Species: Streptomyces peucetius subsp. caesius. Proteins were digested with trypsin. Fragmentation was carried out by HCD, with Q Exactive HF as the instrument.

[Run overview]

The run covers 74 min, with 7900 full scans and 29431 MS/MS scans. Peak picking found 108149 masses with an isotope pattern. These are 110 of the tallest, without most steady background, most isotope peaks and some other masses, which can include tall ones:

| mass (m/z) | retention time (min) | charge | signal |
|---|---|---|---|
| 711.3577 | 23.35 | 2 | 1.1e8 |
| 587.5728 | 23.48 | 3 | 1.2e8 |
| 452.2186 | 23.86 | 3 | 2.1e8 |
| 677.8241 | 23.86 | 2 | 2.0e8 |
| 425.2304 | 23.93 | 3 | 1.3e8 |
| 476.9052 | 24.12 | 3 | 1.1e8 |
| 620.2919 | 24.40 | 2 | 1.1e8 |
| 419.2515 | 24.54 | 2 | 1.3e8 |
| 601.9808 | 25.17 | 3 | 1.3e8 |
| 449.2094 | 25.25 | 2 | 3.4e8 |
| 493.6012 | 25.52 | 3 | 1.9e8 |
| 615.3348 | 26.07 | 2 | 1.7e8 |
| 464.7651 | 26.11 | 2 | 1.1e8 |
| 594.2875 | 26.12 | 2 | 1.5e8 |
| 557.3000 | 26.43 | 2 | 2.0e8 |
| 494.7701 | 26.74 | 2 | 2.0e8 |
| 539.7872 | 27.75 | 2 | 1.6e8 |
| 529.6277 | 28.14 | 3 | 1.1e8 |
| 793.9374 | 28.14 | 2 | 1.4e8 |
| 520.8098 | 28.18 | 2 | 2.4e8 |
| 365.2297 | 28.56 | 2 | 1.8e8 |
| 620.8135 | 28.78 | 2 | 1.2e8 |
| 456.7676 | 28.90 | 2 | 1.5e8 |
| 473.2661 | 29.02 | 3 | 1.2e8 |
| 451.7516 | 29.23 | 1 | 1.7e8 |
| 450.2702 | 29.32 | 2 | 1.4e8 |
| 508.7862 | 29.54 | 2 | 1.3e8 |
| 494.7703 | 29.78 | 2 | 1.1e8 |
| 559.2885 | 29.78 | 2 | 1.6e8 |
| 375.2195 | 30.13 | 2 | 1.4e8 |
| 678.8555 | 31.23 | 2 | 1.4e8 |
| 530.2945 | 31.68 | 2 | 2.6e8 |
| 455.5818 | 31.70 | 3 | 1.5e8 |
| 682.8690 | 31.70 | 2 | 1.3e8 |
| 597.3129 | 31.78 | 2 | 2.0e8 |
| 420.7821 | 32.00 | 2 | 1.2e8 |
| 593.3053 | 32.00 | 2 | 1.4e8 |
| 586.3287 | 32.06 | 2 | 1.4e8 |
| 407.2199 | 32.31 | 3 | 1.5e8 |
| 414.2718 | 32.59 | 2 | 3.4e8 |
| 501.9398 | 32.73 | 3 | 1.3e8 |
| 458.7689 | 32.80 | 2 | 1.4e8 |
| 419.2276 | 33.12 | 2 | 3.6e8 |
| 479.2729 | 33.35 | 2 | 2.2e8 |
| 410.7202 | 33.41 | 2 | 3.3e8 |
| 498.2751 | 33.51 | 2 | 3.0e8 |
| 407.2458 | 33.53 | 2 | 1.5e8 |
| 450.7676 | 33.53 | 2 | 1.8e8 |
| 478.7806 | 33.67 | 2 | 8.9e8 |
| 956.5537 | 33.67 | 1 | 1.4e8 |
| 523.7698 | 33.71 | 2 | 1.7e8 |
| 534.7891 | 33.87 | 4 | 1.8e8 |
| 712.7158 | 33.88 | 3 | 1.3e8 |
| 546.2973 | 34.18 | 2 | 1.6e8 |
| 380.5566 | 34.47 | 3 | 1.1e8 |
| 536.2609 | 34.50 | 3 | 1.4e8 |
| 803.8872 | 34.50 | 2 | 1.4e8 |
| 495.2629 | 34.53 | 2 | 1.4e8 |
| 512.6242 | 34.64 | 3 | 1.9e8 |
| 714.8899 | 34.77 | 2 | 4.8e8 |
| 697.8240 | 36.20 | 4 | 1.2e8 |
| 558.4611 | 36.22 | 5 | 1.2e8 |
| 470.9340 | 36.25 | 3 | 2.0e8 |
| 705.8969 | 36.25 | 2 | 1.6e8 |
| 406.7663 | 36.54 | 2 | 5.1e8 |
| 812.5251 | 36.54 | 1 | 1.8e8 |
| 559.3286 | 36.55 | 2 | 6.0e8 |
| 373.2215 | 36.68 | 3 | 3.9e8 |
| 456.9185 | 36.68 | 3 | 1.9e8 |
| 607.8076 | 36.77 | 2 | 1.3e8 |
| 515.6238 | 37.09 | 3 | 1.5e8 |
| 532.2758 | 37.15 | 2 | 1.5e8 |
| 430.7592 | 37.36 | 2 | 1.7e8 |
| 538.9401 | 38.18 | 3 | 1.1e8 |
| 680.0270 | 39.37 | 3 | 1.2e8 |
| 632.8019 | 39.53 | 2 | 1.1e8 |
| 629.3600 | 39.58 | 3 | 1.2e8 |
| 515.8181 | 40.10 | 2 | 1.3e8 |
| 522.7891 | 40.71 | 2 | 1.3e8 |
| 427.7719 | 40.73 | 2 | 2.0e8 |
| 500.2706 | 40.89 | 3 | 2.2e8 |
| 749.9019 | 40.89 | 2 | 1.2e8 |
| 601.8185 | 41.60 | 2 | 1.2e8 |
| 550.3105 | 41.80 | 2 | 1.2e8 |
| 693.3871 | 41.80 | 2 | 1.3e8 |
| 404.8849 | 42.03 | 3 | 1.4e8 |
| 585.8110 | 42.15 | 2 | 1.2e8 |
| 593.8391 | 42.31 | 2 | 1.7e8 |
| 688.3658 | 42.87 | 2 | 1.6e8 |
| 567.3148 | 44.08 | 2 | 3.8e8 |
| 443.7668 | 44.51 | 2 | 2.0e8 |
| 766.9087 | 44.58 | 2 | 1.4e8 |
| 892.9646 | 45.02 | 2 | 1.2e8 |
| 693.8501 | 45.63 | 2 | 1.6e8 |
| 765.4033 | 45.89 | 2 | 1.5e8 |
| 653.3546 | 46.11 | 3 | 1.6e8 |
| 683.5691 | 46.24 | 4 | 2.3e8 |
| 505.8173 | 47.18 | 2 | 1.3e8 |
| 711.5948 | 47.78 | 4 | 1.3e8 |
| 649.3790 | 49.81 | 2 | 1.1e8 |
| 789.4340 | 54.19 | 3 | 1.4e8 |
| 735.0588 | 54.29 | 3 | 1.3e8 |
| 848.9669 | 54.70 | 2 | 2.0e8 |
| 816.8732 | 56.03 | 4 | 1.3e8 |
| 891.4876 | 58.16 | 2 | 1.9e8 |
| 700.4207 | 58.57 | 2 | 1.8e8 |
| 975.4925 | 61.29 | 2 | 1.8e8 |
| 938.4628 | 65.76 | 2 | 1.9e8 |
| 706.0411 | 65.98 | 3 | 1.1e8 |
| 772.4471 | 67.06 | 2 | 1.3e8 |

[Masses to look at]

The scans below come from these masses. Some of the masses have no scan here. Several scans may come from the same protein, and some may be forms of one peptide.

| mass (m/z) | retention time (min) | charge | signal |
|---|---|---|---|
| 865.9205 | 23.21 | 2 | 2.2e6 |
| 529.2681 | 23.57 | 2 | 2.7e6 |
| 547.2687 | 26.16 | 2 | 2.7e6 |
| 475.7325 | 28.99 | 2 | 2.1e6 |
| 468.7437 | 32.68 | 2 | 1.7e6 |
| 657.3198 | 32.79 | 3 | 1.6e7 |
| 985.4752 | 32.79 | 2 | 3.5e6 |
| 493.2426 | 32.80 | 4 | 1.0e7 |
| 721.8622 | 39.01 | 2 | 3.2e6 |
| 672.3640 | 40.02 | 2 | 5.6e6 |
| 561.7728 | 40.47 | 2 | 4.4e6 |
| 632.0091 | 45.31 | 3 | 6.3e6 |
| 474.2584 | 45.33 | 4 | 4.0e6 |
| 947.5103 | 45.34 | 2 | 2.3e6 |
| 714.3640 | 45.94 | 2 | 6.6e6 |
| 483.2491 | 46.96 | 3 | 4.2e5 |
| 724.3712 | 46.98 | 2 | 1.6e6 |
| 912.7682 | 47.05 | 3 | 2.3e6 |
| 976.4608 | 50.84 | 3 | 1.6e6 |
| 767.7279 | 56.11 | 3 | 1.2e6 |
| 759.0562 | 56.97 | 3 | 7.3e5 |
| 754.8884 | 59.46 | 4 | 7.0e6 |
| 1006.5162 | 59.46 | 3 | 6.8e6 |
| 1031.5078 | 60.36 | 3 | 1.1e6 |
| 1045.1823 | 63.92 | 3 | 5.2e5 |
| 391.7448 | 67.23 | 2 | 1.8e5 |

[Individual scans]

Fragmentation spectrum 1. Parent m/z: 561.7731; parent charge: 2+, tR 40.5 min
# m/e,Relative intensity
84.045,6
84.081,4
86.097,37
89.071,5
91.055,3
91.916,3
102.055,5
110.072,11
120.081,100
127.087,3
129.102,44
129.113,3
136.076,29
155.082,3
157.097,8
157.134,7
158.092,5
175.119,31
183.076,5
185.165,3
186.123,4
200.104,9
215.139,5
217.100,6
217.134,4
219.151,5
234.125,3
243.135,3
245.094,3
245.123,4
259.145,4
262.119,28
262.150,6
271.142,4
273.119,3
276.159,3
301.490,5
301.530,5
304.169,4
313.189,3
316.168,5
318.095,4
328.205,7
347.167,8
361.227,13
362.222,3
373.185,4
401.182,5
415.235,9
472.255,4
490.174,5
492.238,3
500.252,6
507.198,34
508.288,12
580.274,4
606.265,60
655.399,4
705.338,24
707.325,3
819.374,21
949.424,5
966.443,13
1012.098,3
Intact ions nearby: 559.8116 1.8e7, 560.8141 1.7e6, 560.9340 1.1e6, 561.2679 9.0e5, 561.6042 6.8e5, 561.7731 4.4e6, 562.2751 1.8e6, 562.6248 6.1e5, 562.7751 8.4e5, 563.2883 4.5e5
Annotated peaks:
120.081  F immonium
129.102  a2+
129.113  R immonium
157.097  b2+
158.092  y1-NH3+
175.119  y1+
234.125  FN-CO internal
262.119  FN internal
273.119  y2-NH3+
304.169  b3+
313.189  NVV internal
347.167  y3+
401.182  b4-NH3+
490.174  y4-NH3+
500.252  b5-NH3+
507.198  y4+
606.265  y5+
705.338  y6+
819.374  y7+
949.424  y8-NH3+
966.443  y8+
First choice: GVFNVVC[Carbamidomethyl]GDR
Probability correct: 99%

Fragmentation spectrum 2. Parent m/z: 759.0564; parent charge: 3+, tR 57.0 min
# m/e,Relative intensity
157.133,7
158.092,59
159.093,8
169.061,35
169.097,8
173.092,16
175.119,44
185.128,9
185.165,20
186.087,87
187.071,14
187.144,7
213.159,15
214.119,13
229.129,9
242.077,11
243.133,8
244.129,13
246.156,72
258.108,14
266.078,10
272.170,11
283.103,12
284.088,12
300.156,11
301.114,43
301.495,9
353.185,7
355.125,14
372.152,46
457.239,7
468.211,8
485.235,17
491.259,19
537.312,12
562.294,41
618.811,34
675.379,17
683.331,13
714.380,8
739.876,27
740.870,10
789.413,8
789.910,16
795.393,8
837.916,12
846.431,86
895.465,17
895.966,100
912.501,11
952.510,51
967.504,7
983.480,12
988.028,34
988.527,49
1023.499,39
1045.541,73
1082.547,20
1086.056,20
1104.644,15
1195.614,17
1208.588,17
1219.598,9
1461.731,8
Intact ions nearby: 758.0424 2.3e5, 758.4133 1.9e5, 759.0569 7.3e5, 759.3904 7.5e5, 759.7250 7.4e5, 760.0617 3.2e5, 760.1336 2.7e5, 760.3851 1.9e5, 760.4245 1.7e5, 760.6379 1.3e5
Annotated peaks:
157.133  AL-CO internal
158.092  a2+
169.061  b2-NH3+
175.119  y1+
185.128  AL internal
185.165  LV-CO internal
186.087  b2+
187.071  AD internal
213.159  LV internal
214.119  VN internal
229.129  y2-NH3+
243.133  LE internal
246.156  y2+
258.108  ADA internal
283.103  b3-H2O+
284.088  b3-NH3+
300.156  DAL internal
301.114  b3+
355.125  b4-NH3+
372.152  b4+
457.239  a5+
468.211  b5-NH3+
485.235  b5+
618.811  y11++
683.331  y12++
739.876  y13++
789.413  y14++
789.910  y14++ isotope
795.393  y7+
837.916  y15-NH3++
846.431  y15++
895.966  y16++
952.510  y17++
988.028  y18++
988.527  y18++ isotope
1023.499  y9+
1045.541  y19++
1219.598  y11-NH3+
1461.731  y13-NH3+
First choice: NADALVNVLEGRPMYVTGEAR
Probability correct: 99%

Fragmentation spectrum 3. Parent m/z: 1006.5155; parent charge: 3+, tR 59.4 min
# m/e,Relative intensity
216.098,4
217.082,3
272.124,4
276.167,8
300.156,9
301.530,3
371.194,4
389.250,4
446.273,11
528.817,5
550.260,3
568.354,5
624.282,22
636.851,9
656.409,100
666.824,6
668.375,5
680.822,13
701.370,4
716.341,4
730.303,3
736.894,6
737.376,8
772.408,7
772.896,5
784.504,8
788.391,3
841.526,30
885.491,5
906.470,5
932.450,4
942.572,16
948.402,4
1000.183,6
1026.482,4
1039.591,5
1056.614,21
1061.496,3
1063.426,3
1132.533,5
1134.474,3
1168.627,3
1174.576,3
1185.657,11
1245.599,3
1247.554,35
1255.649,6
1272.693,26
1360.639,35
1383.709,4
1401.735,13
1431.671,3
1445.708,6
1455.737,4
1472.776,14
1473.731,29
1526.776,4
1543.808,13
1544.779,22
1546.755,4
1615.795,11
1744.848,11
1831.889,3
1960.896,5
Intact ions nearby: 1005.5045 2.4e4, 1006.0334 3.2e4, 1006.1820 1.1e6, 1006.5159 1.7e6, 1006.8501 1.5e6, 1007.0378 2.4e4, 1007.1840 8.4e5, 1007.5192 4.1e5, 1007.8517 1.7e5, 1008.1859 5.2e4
Annotated peaks:
216.098  NT internal
217.082  ES internal
272.124  AAE internal
276.167  y2+
300.156  b3+
371.194  b4+
389.250  y3+
446.273  y4+
528.817  y10++
624.282  b11++
636.851  y12++
656.409  y6+
680.822  b12++
701.370  y13++
736.894  y14++
772.408  y15++
784.504  y7+
841.526  y8+
885.491  y17++
906.470  y25+++
932.450  b8+
942.572  y9+
1000.183  precursor-H2O+++
1039.591  y10-NH3+
1056.614  y10+
1132.533  b10+
1168.627  y11-NH3+
1185.657  y11+
1247.554  b11+
1272.693  y12+
1360.639  b12+
1383.709  y13-H2O+
1401.735  y13+
1472.776  y14+
1473.731  b13+
1543.808  y15+
1544.779  b14+
1615.795  b15+
1744.848  b16+
1831.889  b17+
1960.896  b18+
First choice: IADAFEERAEDLIAAESENTGKPIGLTR selected as M+1
Probability correct: 50%
Runners-up: IADAFEERAEDLIAAESENTGKPLGLTR selected as M+1, 50%

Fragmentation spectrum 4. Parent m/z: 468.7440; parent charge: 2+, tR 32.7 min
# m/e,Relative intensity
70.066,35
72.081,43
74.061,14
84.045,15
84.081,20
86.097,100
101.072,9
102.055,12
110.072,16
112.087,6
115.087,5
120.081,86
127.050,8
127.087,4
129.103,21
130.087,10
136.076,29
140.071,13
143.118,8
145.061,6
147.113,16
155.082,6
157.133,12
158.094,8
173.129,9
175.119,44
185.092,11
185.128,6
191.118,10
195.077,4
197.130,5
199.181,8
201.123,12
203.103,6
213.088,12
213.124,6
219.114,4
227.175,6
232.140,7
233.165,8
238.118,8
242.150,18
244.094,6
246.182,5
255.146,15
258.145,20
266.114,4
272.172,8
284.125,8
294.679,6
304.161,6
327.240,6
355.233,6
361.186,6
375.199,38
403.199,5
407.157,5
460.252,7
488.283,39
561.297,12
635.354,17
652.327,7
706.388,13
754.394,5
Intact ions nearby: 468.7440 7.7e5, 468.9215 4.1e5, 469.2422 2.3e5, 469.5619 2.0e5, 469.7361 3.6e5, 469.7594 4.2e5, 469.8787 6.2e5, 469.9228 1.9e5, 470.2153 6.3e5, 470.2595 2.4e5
Annotated peaks:
74.061  T immonium
84.045  E-H2O immonium
86.097  L/I immonium
102.055  a1+
112.087  R-NH3 immonium
120.081  F immonium
157.133  LA-CO internal
158.094  y1-NH3+
175.119  y1+
185.128  LA internal
191.118  AF-CO internal
203.103  a2+
213.088  b2-H2O+
219.114  AF internal
284.125  b3-H2O+
304.161  y2+
375.199  y3+
488.283  y4+
635.354  y5+
706.388  y6+
First choice: ETAFLAER
Probability correct: 99%

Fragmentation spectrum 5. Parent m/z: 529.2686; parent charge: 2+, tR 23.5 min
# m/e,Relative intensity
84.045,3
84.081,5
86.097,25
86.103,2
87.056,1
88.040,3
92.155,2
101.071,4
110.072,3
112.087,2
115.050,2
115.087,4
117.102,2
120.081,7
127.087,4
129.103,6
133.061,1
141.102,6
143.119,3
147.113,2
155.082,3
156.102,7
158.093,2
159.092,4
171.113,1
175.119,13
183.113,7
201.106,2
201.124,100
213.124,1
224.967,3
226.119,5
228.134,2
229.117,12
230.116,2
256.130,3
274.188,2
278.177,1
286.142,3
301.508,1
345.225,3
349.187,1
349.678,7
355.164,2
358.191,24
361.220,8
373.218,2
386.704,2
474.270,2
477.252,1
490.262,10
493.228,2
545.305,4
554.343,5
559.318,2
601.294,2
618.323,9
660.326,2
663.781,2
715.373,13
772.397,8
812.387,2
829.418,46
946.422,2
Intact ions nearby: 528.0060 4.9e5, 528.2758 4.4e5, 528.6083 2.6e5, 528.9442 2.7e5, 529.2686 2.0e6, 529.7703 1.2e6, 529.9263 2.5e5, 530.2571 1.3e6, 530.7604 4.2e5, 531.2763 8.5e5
Annotated peaks:
84.045  E-H2O immonium
86.097  L/I immonium
87.056  GG-CO internal
88.040  a1+
101.071  Q immonium
112.087  R-NH3 immonium
115.050  GG internal
127.087  GP-CO internal
143.119  IG-CO internal
155.082  GP internal
158.093  y1-NH3+
171.113  IG internal
175.119  y1+
201.124  a2+
226.119  PQ internal
228.134  IGG internal
229.117  b2+
274.188  y2+
286.142  b3+
349.187  y6-H2O++
349.678  y6-NH3++
355.164  PQE internal
358.191  y6++
361.220  y3+
386.704  y7++
490.262  y4+
601.294  y5-NH3+
618.323  y5+
715.373  y6+
772.397  y7+
812.387  y8-NH3+
829.418  y8+
First choice: DIGGPQESVR
Probability correct: 99%

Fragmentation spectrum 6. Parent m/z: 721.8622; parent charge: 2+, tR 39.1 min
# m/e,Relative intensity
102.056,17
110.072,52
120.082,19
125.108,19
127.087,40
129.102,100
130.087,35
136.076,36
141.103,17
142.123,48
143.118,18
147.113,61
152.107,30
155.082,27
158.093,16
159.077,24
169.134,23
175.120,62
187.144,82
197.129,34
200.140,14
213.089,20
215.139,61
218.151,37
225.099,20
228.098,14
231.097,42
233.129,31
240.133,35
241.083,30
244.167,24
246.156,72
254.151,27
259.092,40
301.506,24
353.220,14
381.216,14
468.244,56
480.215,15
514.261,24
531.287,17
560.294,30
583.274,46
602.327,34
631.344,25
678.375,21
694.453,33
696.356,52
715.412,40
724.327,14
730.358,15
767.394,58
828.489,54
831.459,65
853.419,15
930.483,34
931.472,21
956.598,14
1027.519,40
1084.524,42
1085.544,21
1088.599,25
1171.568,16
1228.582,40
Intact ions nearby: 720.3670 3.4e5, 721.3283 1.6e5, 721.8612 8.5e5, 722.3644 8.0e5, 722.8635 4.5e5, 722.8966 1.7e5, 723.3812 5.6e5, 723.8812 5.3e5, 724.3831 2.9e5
Annotated peaks:
129.102  y1-H2O+
130.087  y1-NH3+
136.076  Y immonium
147.113  y1+
187.144  a2+
197.129  b2-H2O+
200.140  y2-H2O+
215.139  b2+
218.151  y2+
244.167  a3+
254.151  b3-H2O+
381.216  y3+
468.244  y4+
514.261  y9++
583.274  y5+
696.356  y6+
767.394  y7+
1027.519  y9+
1084.524  y10+
1171.568  y11+
1228.582  y12+
First choice: LTGSGPYALDSYAK
Probability correct: 99%

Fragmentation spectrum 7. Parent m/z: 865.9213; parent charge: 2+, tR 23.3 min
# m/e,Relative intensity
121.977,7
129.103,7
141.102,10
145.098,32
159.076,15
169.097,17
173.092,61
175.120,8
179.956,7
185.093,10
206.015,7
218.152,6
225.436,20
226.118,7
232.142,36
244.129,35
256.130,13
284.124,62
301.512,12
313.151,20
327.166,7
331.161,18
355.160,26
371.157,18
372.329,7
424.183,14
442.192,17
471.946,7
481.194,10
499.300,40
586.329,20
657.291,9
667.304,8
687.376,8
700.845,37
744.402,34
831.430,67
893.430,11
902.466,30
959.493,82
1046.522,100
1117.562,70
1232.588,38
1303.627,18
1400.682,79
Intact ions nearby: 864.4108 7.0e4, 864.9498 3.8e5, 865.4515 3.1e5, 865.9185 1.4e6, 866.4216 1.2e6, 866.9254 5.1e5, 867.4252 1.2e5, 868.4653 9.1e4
Annotated peaks:
141.102  PA-CO internal
145.098  a2+
159.076  AS internal
169.097  PA internal
173.092  b2+
175.120  y1+
185.093  SP internal
226.118  b3-H2O+
232.142  y2+
244.129  b3+
256.130  ASP internal
284.124  PAD internal
313.151  b4-H2O+
327.166  AASP internal
331.161  b4+
355.160  PADA internal
371.157  SPAD internal
442.192  PADAS internal
499.300  y5+
586.329  y6+
667.304  b8-H2O+
687.376  y7+
700.845  y16++
744.402  y8+
831.430  y9+
902.466  y10+
959.493  y11+
1046.522  y12+
1117.562  y13+
1232.588  y14+
1303.627  y15+
1400.682  y16+
First choice: TAASPADASGASGTSPAVGR
Probability correct: 99%

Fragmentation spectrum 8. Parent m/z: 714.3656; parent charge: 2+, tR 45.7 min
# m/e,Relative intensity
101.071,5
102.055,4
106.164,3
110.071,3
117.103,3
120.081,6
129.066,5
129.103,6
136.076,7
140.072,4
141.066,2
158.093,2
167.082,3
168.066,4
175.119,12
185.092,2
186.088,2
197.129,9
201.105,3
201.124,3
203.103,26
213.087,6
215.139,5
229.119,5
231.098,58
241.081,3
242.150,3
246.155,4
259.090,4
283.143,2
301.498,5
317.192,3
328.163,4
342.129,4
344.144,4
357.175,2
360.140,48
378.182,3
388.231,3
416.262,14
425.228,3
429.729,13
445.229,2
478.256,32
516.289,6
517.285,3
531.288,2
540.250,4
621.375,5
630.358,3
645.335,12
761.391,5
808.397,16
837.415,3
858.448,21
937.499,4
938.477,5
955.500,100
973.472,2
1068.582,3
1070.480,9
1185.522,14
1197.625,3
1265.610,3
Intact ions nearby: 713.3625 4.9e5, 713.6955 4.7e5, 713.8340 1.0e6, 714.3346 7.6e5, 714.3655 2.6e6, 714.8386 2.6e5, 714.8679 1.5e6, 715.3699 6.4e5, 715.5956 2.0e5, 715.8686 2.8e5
Annotated peaks:
101.071  Q immonium
102.055  E immonium
158.093  y1-NH3+
175.119  y1+
203.103  a2+
213.087  b2-H2O+
231.098  b2+
241.081  EE-H2O internal
242.150  QI internal
259.090  EE internal
342.129  b3-H2O+
357.175  DQI internal
360.140  b3+
416.262  y3+
429.729  y7++
478.256  y8++
531.288  y4+
540.250  PPMVD internal
630.358  y5+
761.391  y6+
858.448  y7+
937.499  y8-H2O+
938.477  y8-NH3+
955.500  y8+
1068.582  y9+
1197.625  y10+
First choice: TEEIPPMVDQIR
Probability correct: 99%

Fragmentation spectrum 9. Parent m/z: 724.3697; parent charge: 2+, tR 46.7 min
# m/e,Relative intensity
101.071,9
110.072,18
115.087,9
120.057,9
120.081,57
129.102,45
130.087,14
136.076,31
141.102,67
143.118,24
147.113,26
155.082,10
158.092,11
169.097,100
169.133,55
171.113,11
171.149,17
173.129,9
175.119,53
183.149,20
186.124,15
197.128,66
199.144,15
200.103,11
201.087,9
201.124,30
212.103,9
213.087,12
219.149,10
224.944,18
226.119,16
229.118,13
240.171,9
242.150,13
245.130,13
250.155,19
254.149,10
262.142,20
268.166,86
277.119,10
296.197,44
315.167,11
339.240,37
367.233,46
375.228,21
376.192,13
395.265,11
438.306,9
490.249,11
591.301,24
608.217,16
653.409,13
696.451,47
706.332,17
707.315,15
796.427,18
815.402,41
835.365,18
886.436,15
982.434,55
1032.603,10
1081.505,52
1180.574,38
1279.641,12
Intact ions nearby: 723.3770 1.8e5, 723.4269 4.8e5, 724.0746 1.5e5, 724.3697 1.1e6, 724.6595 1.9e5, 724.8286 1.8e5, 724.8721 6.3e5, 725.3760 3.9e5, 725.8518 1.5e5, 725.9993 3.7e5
Annotated peaks:
120.081  F immonium
129.102  y1-H2O+
130.087  y1-NH3+
141.102  a2+
147.113  y1+
169.097  b2+
169.133  PV-CO internal
171.149  VV-CO internal
197.128  PV internal
199.144  VV internal
201.124  DI-CO internal
229.118  DI internal
240.171  a3+
250.155  b3-H2O+
262.142  y2+
268.166  b3+
277.119  FE internal
296.197  PVV internal
339.240  a4+
367.233  b4+
375.228  y3+
395.265  PVVV internal
490.249  y4+
591.301  y5+
706.332  y6+
835.365  y7+
982.434  y8+
1081.505  y9+
1180.574  y10+
1279.641  y11+
First choice: APVVVFEDTDIDK
Probability correct: 99%

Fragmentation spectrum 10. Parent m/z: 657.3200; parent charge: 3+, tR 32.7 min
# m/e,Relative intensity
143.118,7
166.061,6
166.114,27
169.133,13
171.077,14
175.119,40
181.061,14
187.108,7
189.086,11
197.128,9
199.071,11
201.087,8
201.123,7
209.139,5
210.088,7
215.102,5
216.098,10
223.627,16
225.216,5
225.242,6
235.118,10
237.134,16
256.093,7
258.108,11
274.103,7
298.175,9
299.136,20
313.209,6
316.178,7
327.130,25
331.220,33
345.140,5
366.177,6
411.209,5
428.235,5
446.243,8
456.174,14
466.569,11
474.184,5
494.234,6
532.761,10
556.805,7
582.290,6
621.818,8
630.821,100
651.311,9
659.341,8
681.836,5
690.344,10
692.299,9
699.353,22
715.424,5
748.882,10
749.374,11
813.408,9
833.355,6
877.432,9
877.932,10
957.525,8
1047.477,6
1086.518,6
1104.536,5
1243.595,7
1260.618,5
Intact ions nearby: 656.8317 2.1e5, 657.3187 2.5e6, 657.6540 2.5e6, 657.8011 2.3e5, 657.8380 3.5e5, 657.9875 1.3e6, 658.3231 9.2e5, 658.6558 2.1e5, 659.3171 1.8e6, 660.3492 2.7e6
Annotated peaks:
166.114  y2++
169.133  PV-CO internal
175.119  y1+
189.086  a2+
197.128  PV internal
199.071  b2-H2O+
201.087  AE internal
201.123  VT internal
209.139  VH-CO internal
216.098  SGA internal
223.627  y3++
235.118  HP internal
237.134  VH internal
256.093  b3-H2O+
258.108  GAE internal
274.103  b3+
298.175  PVT internal
313.209  y2-H2O+
327.130  b4-H2O+
331.220  y2+
345.140  b4+
366.177  EVH internal
428.235  y3-H2O+
446.243  y3+
456.174  b5-H2O+
474.184  b5+
532.761  y9++
582.290  y10++
621.818  y11-H2O++
630.821  y11++
651.311  precursor-H2O+++
690.344  y12-H2O++
692.299  b7-H2O+
699.353  y12++
748.882  y13++
813.408  y14++
833.355  y7-NH3+
877.432  y16++
877.932  y16++ isotope
1047.477  y9-NH3+
1243.595  y11-NH3+
First choice: ESGAEVHPVTLTGMDDRR
Probability correct: 99%

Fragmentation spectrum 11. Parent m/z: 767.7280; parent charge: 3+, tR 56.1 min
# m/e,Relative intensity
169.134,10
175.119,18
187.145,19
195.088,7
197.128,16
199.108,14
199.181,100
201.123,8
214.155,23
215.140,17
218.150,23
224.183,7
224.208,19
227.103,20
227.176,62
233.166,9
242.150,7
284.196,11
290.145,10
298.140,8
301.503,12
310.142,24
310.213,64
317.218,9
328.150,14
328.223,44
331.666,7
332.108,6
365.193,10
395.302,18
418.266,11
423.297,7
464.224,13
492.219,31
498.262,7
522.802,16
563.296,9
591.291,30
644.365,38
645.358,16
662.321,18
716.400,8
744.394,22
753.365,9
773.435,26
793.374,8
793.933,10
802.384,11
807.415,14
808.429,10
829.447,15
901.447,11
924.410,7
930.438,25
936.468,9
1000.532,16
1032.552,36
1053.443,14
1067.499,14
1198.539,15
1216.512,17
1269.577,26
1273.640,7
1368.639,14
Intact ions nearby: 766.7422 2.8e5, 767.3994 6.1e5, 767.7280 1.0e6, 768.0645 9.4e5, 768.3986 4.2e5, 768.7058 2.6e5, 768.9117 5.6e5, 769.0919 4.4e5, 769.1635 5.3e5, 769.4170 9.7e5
Annotated peaks:
187.145  LT-CO internal
195.088  GH internal
197.128  LT-H2O internal
199.108  PE-CO internal
199.181  a2+
201.123  y2-NH3+
215.140  LT internal
218.150  y2+
227.103  PE internal
227.176  b2+
298.140  PEA internal
310.142  PET-H2O internal
310.213  b3-H2O+
317.218  y3+
328.150  PET internal
328.223  b3+
365.193  AGHV internal
418.266  y4+
423.297  b4-H2O+
492.219  PEAGH internal
591.291  PEAGHV internal
644.365  y6+
753.365  y13++
807.415  y7+
930.438  y17++
936.468  y8+
1067.499  y9+
1198.539  y10+
1269.577  y11+
1368.639  y12+
First choice: LLTLPEAGHVAMMEYPETVAK selected as M+1
Probability correct: 99%

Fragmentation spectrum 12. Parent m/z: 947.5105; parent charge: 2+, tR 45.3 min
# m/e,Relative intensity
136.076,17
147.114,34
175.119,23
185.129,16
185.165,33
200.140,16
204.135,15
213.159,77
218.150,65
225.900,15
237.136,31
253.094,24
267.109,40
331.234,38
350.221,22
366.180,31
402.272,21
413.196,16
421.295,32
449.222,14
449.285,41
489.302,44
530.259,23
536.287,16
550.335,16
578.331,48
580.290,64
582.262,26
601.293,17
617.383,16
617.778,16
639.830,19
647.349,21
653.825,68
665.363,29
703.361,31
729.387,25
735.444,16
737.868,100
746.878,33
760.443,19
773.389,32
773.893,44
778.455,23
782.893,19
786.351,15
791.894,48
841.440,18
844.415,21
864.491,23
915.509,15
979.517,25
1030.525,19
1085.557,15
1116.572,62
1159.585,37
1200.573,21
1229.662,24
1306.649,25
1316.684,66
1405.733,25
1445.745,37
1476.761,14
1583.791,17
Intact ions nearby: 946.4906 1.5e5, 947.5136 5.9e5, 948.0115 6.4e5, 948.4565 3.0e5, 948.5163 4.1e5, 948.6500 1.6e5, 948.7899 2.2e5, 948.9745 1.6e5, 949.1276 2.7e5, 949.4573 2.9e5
Annotated peaks:
147.114  y1+
185.129  AL internal
185.165  a2+
200.140  y2-H2O+
213.159  b2+
218.150  y2+
237.136  VH internal
253.094  HD internal
267.109  HE internal
331.234  y3+
350.221  LVH internal
366.180  VHE internal
402.272  y4+
421.295  a4+
449.285  b4+
489.302  y5+
550.335  a5+
578.331  b5+
580.290  b10++
647.349  b6-H2O+
653.825  b11++
665.363  b6+
703.361  b12++
735.444  y7+
737.868  b13-H2O++
746.878  b13++
760.443  b7-H2O+
773.389  b14-H2O++
773.893  b14-H2O++ isotope
778.455  b7+
782.893  y14-H2O++
791.894  y14++
841.440  y15++
864.491  y8+
915.509  b8+
979.517  y9+
1030.525  b9+
1116.572  y10+
1159.585  b10+
1229.662  y11+
1306.649  b11+
1316.684  y12+
1405.733  b12+
1445.745  y13+
First choice: VLVHESIHDEFVSALAK
Probability correct: 99%

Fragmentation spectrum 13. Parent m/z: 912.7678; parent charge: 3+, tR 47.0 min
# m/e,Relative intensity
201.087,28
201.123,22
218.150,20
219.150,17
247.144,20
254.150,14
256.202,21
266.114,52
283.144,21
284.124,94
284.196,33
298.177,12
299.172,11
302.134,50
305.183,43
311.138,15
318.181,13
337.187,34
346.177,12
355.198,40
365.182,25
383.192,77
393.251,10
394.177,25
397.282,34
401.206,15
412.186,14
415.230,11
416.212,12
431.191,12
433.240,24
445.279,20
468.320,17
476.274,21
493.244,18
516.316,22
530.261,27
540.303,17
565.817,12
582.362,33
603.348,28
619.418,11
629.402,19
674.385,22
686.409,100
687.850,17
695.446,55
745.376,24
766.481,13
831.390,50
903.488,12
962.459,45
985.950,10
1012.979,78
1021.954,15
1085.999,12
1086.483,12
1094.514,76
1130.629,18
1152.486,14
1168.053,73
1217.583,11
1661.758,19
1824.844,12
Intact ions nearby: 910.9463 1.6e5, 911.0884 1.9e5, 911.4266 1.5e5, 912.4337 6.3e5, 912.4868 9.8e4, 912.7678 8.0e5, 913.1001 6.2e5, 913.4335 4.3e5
Annotated peaks:
201.087  b2+
201.123  y2-NH3+
218.150  y2+
219.150  VF-CO internal
247.144  VF internal
283.144  FY-CO internal
284.124  b3-H2O+
299.172  GLQ internal
302.134  b3+
305.183  y3+
311.138  FY internal
383.192  b4-H2O+
394.177  FYT-H2O internal
401.206  b4+
412.186  FYT internal
415.230  y4-H2O+
416.212  y4-NH3+
433.240  y4+
530.261  b5-H2O+
565.817  y12++
603.348  y6+
674.385  y7+
687.850  y14++
745.376  y15++
831.390  y17++
903.488  y10+
962.459  y19++
1012.979  y20++
1085.999  y21-NH3++
1086.483  b21-H2O++
1094.514  y21++
1130.629  y12+
1168.053  y22++
1217.583  y23++
1661.758  y17+
1824.844  y18+
First choice: EATVFYTVYGDDEDRASAAAGLQSAK selected as M+1
Probability correct: 99%

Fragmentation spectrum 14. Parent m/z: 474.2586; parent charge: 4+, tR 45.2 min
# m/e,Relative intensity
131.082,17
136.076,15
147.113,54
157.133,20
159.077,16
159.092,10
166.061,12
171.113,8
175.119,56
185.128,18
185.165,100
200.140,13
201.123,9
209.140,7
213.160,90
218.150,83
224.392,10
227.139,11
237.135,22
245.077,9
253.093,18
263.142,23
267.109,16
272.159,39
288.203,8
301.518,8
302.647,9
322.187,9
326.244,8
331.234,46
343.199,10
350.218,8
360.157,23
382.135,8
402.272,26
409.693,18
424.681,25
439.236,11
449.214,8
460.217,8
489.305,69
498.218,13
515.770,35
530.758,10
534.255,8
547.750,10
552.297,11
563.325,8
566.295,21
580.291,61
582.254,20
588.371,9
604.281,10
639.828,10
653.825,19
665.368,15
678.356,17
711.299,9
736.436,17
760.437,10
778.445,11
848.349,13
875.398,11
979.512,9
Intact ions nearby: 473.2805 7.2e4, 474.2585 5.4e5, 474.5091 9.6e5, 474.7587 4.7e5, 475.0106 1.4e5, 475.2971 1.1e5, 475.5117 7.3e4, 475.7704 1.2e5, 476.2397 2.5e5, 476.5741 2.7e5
The same neutral mass as scan 12, at another charge and at about the same time. Recurring here: that scan's b10++, b11++, y1+, y2+, y3+, y4+, y5+ and y9+.
Annotated peaks:
131.082  SA-CO internal
147.113  y1+
157.133  AL-CO internal
159.077  SA internal
185.128  AL internal
185.165  a2+
200.140  y2-H2O+
201.123  y2-NH3+
209.140  VH-CO internal
213.160  b2+
218.150  y2+
237.135  VH internal
245.077  DE internal
253.093  HD internal
267.109  HE internal
272.159  SAL internal
331.234  y3+
343.199  SALA internal
350.218  LVH internal
382.135  HDE internal
402.272  y4+
489.305  y5+
515.770  b9++
580.291  b10++
588.371  y6+
653.825  b11++
665.368  b6+
760.437  b7-H2O+
778.445  b7+
979.512  y9+
First choice: VLVHESIHDEFVSALAK
Probability correct: 99%

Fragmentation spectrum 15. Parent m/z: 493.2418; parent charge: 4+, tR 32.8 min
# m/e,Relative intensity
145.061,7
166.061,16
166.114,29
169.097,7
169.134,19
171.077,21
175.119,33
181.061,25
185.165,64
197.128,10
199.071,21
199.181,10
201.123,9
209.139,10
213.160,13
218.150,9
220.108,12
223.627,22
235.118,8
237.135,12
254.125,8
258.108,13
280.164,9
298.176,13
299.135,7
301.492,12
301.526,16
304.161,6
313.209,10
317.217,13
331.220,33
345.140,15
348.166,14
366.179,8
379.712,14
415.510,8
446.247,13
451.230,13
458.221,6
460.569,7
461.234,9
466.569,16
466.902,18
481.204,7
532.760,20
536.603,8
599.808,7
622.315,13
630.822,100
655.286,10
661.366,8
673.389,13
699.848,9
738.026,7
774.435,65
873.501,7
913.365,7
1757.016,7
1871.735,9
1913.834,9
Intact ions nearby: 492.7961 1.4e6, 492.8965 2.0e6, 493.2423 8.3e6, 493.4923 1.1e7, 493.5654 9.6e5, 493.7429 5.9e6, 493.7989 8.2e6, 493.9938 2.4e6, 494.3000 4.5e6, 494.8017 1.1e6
Same neutral mass as scan 10, in a different charge state and at about the same time. Shared peaks include that scan's b4+, y1+, y2+, y2++, y3+, y3++, y9++ and y11++.
Annotated peaks:
166.114  y2++
175.119  y1+
199.071  b2-H2O+
223.627  y3++
258.108  GAE internal
280.164  PVT-H2O internal
298.176  PVT internal
313.209  y2-H2O+
331.220  y2+
345.140  b4+
348.166  EVH-H2O internal
366.179  EVH internal
446.247  y3+
466.569  y12+++
466.902  y12+++ isotope
532.760  y9++
622.315  y11-NH3++
630.822  y11++
First choice: ESGAEVHPVTLTGMDDRR
Probability correct: 90%

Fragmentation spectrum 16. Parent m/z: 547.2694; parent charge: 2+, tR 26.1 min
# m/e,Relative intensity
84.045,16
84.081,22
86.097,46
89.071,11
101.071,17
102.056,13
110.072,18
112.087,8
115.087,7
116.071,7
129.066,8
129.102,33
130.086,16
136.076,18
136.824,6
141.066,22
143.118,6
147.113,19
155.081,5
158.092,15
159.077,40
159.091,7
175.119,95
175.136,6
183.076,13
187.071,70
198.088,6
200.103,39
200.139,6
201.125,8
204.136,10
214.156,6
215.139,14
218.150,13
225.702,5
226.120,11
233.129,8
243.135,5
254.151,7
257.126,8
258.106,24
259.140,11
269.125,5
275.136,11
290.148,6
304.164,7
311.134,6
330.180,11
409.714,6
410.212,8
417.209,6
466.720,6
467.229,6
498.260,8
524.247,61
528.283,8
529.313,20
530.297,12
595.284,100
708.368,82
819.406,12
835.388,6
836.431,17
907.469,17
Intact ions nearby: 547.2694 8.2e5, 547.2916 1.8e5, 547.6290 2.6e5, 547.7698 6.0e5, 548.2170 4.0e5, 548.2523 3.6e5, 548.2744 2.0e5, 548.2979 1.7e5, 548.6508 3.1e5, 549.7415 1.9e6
Annotated peaks:
84.045  E-H2O immonium
86.097  L/I immonium
101.071  Q immonium
102.056  E immonium
112.087  R-NH3 immonium
129.066  AG internal
136.076  Y immonium
158.092  y1-NH3+
159.077  a2+
175.119  y1+
187.071  b2+
200.103  AQ internal
258.106  b3+
304.164  y2+
409.714  y7-H2O++
467.229  y3+
524.247  y4+
595.284  y5+
708.368  y6+
819.406  y7-NH3+
836.431  y7+
907.469  y8+
First choice: GEAQLAGYER
Probability correct: 99%

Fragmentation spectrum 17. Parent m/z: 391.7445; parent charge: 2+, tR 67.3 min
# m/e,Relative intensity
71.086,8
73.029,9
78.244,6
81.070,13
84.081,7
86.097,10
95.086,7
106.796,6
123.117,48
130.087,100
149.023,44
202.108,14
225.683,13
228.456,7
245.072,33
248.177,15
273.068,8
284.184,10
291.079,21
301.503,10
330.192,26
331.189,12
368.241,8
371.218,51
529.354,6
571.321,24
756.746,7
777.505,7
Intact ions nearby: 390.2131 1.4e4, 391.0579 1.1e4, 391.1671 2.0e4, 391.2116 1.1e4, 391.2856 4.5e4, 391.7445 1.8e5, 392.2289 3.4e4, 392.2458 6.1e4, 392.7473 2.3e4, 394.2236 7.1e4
Annotated peaks: -
First choice: none found

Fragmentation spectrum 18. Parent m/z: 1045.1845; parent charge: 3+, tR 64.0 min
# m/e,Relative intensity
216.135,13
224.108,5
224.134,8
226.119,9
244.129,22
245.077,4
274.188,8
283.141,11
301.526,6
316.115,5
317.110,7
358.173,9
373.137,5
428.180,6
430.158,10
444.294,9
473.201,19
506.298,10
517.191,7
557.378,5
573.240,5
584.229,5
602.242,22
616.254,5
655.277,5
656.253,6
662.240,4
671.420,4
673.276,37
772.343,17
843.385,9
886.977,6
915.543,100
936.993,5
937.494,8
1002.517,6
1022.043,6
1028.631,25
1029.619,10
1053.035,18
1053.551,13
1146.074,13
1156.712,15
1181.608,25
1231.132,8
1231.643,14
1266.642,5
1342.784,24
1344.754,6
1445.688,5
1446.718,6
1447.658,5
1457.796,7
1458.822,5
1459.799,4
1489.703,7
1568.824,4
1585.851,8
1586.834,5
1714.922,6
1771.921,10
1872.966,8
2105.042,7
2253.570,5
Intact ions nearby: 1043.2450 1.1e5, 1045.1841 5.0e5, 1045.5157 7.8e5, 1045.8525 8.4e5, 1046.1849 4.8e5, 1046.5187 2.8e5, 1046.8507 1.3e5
Annotated peaks:
216.135  a2+
226.119  b2-H2O+
244.129  b2+
245.077  DE internal
274.188  y2+
283.141  b3-H2O+
316.115  DEA internal
317.110  SGGD internal
358.173  b4+
373.137  EQD internal
430.158  GEQD internal
444.294  y4+
473.201  b5+
506.298  y9-NH3++
557.378  y5+
584.229  b6-H2O+
602.242  b6+
655.277  b7-H2O+
671.420  y6+
673.276  b7+
772.343  b8+
843.385  b9+
915.543  y8+
936.993  y17++
937.494  y17++ isotope
1002.517  y18++
1028.631  y9+
1053.035  y19++
1146.074  y20++
1156.712  y10+
1181.608  y21++
1231.132  y22++
1231.643  y22++ isotope
1266.642  y23++
1342.784  y12+
1445.688  y27++
1457.796  y13+
1568.824  y14-NH3+
1585.851  y14+
1714.922  y15+
1771.921  y16+
1872.966  y17+
2105.042  y19+
First choice: [Carbamidomethyl]-VSGGDEAVAWTMTGEQDGEKLPFNLAVVR
Probability correct: 75%

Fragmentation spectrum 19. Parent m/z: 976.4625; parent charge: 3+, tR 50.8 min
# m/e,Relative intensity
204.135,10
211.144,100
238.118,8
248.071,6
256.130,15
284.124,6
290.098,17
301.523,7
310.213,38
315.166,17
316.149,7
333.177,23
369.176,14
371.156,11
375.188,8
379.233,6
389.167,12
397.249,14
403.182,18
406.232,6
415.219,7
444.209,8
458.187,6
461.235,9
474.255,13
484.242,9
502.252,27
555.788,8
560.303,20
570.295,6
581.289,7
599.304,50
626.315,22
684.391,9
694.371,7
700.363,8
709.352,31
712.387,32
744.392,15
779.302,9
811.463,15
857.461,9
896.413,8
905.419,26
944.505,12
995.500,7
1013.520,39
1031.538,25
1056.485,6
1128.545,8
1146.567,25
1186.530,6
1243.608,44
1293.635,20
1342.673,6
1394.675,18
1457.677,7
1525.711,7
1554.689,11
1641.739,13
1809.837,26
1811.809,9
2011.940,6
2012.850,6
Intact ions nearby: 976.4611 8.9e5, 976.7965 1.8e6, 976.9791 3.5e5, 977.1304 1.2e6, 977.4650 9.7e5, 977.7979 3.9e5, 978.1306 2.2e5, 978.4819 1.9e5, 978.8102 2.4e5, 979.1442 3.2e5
Annotated peaks:
315.166  y3-H2O+
316.149  y3-NH3+
333.177  y3+
444.209  y8++
1394.675  b13+
First choice: VQKQGYAWSSATSGLESYPGEPRDAN[Deamidated]K
Probability correct: 35%
Runners-up: EGFAQAAPDAAHRLHAADGADRTHQEGK, 20%; VQKQGYAWSSATSGLESYPGEPRDANK selected as M+1, 5%; VQ[Deamidated]KQGYAWSSATSGLESYPGEPRDANK, 5%

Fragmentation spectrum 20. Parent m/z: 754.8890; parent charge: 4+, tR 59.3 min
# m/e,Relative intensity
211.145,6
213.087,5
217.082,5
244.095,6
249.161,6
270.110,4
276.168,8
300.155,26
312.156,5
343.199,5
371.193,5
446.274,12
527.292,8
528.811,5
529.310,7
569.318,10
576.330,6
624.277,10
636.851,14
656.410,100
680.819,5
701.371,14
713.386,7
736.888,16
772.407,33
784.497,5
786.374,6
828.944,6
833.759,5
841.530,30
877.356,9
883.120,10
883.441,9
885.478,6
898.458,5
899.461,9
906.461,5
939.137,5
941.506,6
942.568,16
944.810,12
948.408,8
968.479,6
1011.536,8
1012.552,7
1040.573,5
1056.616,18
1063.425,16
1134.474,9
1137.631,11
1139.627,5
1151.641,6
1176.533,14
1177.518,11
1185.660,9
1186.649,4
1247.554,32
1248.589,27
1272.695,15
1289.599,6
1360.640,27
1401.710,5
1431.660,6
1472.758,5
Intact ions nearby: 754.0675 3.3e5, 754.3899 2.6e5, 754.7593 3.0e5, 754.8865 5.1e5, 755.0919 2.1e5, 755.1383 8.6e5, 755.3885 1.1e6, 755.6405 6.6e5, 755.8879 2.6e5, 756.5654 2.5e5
Annotated peaks:
211.145  PI internal
217.082  ES internal
244.095  EN internal
276.168  y2+
300.155  b3+
343.199  a4+
371.193  b4+
446.274  y4+
528.811  y10++
624.277  b11++
636.851  y12++
656.410  y6+
680.819  b12++
701.371  y13++
736.888  y14++
772.407  y15++
784.497  y7+
828.944  y16++
833.759  y23+++
841.530  y8+
885.478  y17++
906.461  y25+++
942.568  y9+
944.810  y26+++
968.479  y27+++
1056.616  y10+
1185.660  y11+
1247.554  b11+
1272.695  y12+
1360.640  b12+
1401.710  y13+
1472.758  y14+
First choice: IADAFEERAEDLIAAESENTGKPIGLTR
Probability correct: 50%
Runners-up: IADAFEERAEDLIAAESENTGKPLGLTR, 50%

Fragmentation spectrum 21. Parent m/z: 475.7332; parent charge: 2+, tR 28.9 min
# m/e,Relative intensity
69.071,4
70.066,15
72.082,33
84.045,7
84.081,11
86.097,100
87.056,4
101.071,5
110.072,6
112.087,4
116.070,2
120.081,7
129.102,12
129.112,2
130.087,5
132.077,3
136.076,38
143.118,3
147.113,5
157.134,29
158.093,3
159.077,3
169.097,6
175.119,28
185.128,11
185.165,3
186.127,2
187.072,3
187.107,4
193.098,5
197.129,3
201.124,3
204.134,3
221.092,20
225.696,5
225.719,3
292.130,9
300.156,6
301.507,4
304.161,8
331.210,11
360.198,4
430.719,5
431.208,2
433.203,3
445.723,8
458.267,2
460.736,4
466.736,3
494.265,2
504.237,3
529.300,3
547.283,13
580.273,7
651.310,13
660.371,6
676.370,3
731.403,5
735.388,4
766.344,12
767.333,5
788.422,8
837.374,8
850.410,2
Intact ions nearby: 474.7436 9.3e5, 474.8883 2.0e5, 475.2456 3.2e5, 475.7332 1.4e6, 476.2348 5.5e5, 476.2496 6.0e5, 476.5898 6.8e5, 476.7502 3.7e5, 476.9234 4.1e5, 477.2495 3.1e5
Annotated peaks:
84.045  E-H2O immonium
86.097  L/I immonium
112.087  R-NH3 immonium
120.081  F immonium
129.112  R immonium
157.134  a2+
158.093  y1-NH3+
159.077  AD-CO internal
175.119  y1+
185.128  b2+
187.072  AD internal
300.156  b3+
304.161  y2+
433.203  y3+
580.273  y4+
651.310  y5+
766.344  y6+
837.374  y7+
First choice: IADAFEER
Probability correct: 99%

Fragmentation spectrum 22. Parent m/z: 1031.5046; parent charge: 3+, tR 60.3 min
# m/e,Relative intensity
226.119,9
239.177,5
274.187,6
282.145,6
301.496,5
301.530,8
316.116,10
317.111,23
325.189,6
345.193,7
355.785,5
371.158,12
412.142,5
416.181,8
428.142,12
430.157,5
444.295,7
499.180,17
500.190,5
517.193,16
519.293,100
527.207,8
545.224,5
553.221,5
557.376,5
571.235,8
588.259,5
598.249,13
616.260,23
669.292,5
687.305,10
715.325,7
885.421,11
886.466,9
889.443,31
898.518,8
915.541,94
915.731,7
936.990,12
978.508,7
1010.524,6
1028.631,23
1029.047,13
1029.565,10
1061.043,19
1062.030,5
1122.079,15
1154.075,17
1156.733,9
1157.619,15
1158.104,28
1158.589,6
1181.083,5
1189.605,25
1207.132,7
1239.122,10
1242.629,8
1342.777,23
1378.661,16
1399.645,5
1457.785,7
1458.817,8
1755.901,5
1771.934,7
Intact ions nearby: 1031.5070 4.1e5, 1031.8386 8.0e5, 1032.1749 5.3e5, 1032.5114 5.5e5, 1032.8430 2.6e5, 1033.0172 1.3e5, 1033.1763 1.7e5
Annotated peaks:
226.119  b3-H2O+
274.187  y2+
316.116  DEA internal
317.111  SGGD internal
416.181  b5+
430.157  GEQD internal
444.295  y4+
527.207  b6-H2O+
545.224  b6+
557.376  y5+
588.259  a7+
598.249  b7-H2O+
616.260  b7+
715.325  b8+
886.466  y16++
898.518  y8-NH3+
915.541  y8+
936.990  y17++
978.508  y18-CH4SO++
1010.524  y18++
1028.631  y9+
1061.043  y19++
1122.079  y20-CH4SO++
1154.075  y20++
1156.733  y10+
1181.083  y21-NH3++
1189.605  y21++
1207.132  y22-CH4SO++
1239.122  y22++
1342.777  y12+
1457.785  y13+
1771.934  y16+
First choice: VSGGDEAVAWTM[Oxidation]TGEQDGEKLPFNLAVVR
Probability correct: 99%

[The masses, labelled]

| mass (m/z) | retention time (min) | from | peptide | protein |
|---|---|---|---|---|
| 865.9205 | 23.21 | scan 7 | TAASPADASGASGTSPAVGR | - |
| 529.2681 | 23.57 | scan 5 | DIGGPQESVR | - |
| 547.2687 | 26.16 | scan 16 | GEAQLAGYER | - |
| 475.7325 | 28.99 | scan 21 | IADAFEER | Gamma-aminobutyraldehyde dehydrogenase (A0ABY6ICG6) |
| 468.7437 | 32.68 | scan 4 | ETAFLAER | Maleylpyruvate isomerase family mycothiol-dependent enzyme (A0ABY6I3P4) |
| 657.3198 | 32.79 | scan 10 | ESGAEVHPVTLTGMDDRR | - |
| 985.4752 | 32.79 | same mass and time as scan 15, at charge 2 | ESGAEVHPVTLTGMDDRR | - |
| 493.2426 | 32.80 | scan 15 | ESGAEVHPVTLTGMDDRR | - |
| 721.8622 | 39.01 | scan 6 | LTGSGPYALDSYAK | - |
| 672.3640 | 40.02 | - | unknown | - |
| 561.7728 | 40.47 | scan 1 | GVFNVVC[Carbamidomethyl]GDR | Gamma-aminobutyraldehyde dehydrogenase (A0ABY6ICG6) |
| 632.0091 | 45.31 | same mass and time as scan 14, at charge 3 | VLVHESIHDEFVSALAK | Gamma-aminobutyraldehyde dehydrogenase (A0ABY6ICG6) |
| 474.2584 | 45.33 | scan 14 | VLVHESIHDEFVSALAK | Gamma-aminobutyraldehyde dehydrogenase (A0ABY6ICG6) |
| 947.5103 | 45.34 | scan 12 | VLVHESIHDEFVSALAK | Gamma-aminobutyraldehyde dehydrogenase (A0ABY6ICG6) |
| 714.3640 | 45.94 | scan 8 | TEEIPPMVDQIR | Gamma-aminobutyraldehyde dehydrogenase (A0ABY6ICG6) |
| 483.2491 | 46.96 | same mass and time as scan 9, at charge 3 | APVVVFEDTDIDK | Gamma-aminobutyraldehyde dehydrogenase (A0ABY6ICG6) |
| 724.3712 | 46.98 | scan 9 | APVVVFEDTDIDK | Gamma-aminobutyraldehyde dehydrogenase (A0ABY6ICG6) |
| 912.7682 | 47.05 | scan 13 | EATVFYTVYGDDEDRASAAAGLQSAK selected as M+1 | - |
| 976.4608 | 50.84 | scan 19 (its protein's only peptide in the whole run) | VQKQGYAWSSATSGLESYPGEPRDAN[Deamidated]K (only a guess) | Ricin-type beta-trefoil lectin domain protein (A0ABY6I4P0), if the peptide is right (rests on one peptide) |
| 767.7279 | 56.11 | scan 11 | LLTLPEAGHVAMMEYPETVAK selected as M+1 | - |
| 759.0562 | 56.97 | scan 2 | NADALVNVLEGRPMYVTGEAR | Maleylpyruvate isomerase family mycothiol-dependent enzyme (A0ABY6I3P4) |
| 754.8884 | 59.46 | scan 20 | IADAFEERAEDLIAAESENTGKPIGLTR (I or L uncertain) | Gamma-aminobutyraldehyde dehydrogenase (A0ABY6ICG6) |
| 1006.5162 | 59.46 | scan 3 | IADAFEERAEDLIAAESENTGKPIGLTR selected as M+1 (I or L uncertain) | Gamma-aminobutyraldehyde dehydrogenase (A0ABY6ICG6) |
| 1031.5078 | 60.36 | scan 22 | VSGGDEAVAWTM[Oxidation]TGEQDGEKLPFNLAVVR | - |
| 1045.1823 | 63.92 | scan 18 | [Carbamidomethyl]-VSGGDEAVAWTMTGEQDGEKLPFNLAVVR (uncertain) | - |
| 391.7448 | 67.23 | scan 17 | unknown | - |

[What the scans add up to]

- Scans 1, 3, 8, 9, 12, 14, 20 and 21: 6 peptides of Gamma-aminobutyraldehyde dehydrogenase (OGH68_26705, A0ABY6ICG6). These scans cover residues 76-115, 201-210, 256-268 and 291-307 of its 479 residues.
- Scans 2 and 4: 2 peptides of Maleylpyruvate isomerase family mycothiol-dependent enzyme (OGH68_08475, A0ABY6I3P4). These scans cover residues 51-71 and 156-163 of its 227 residues.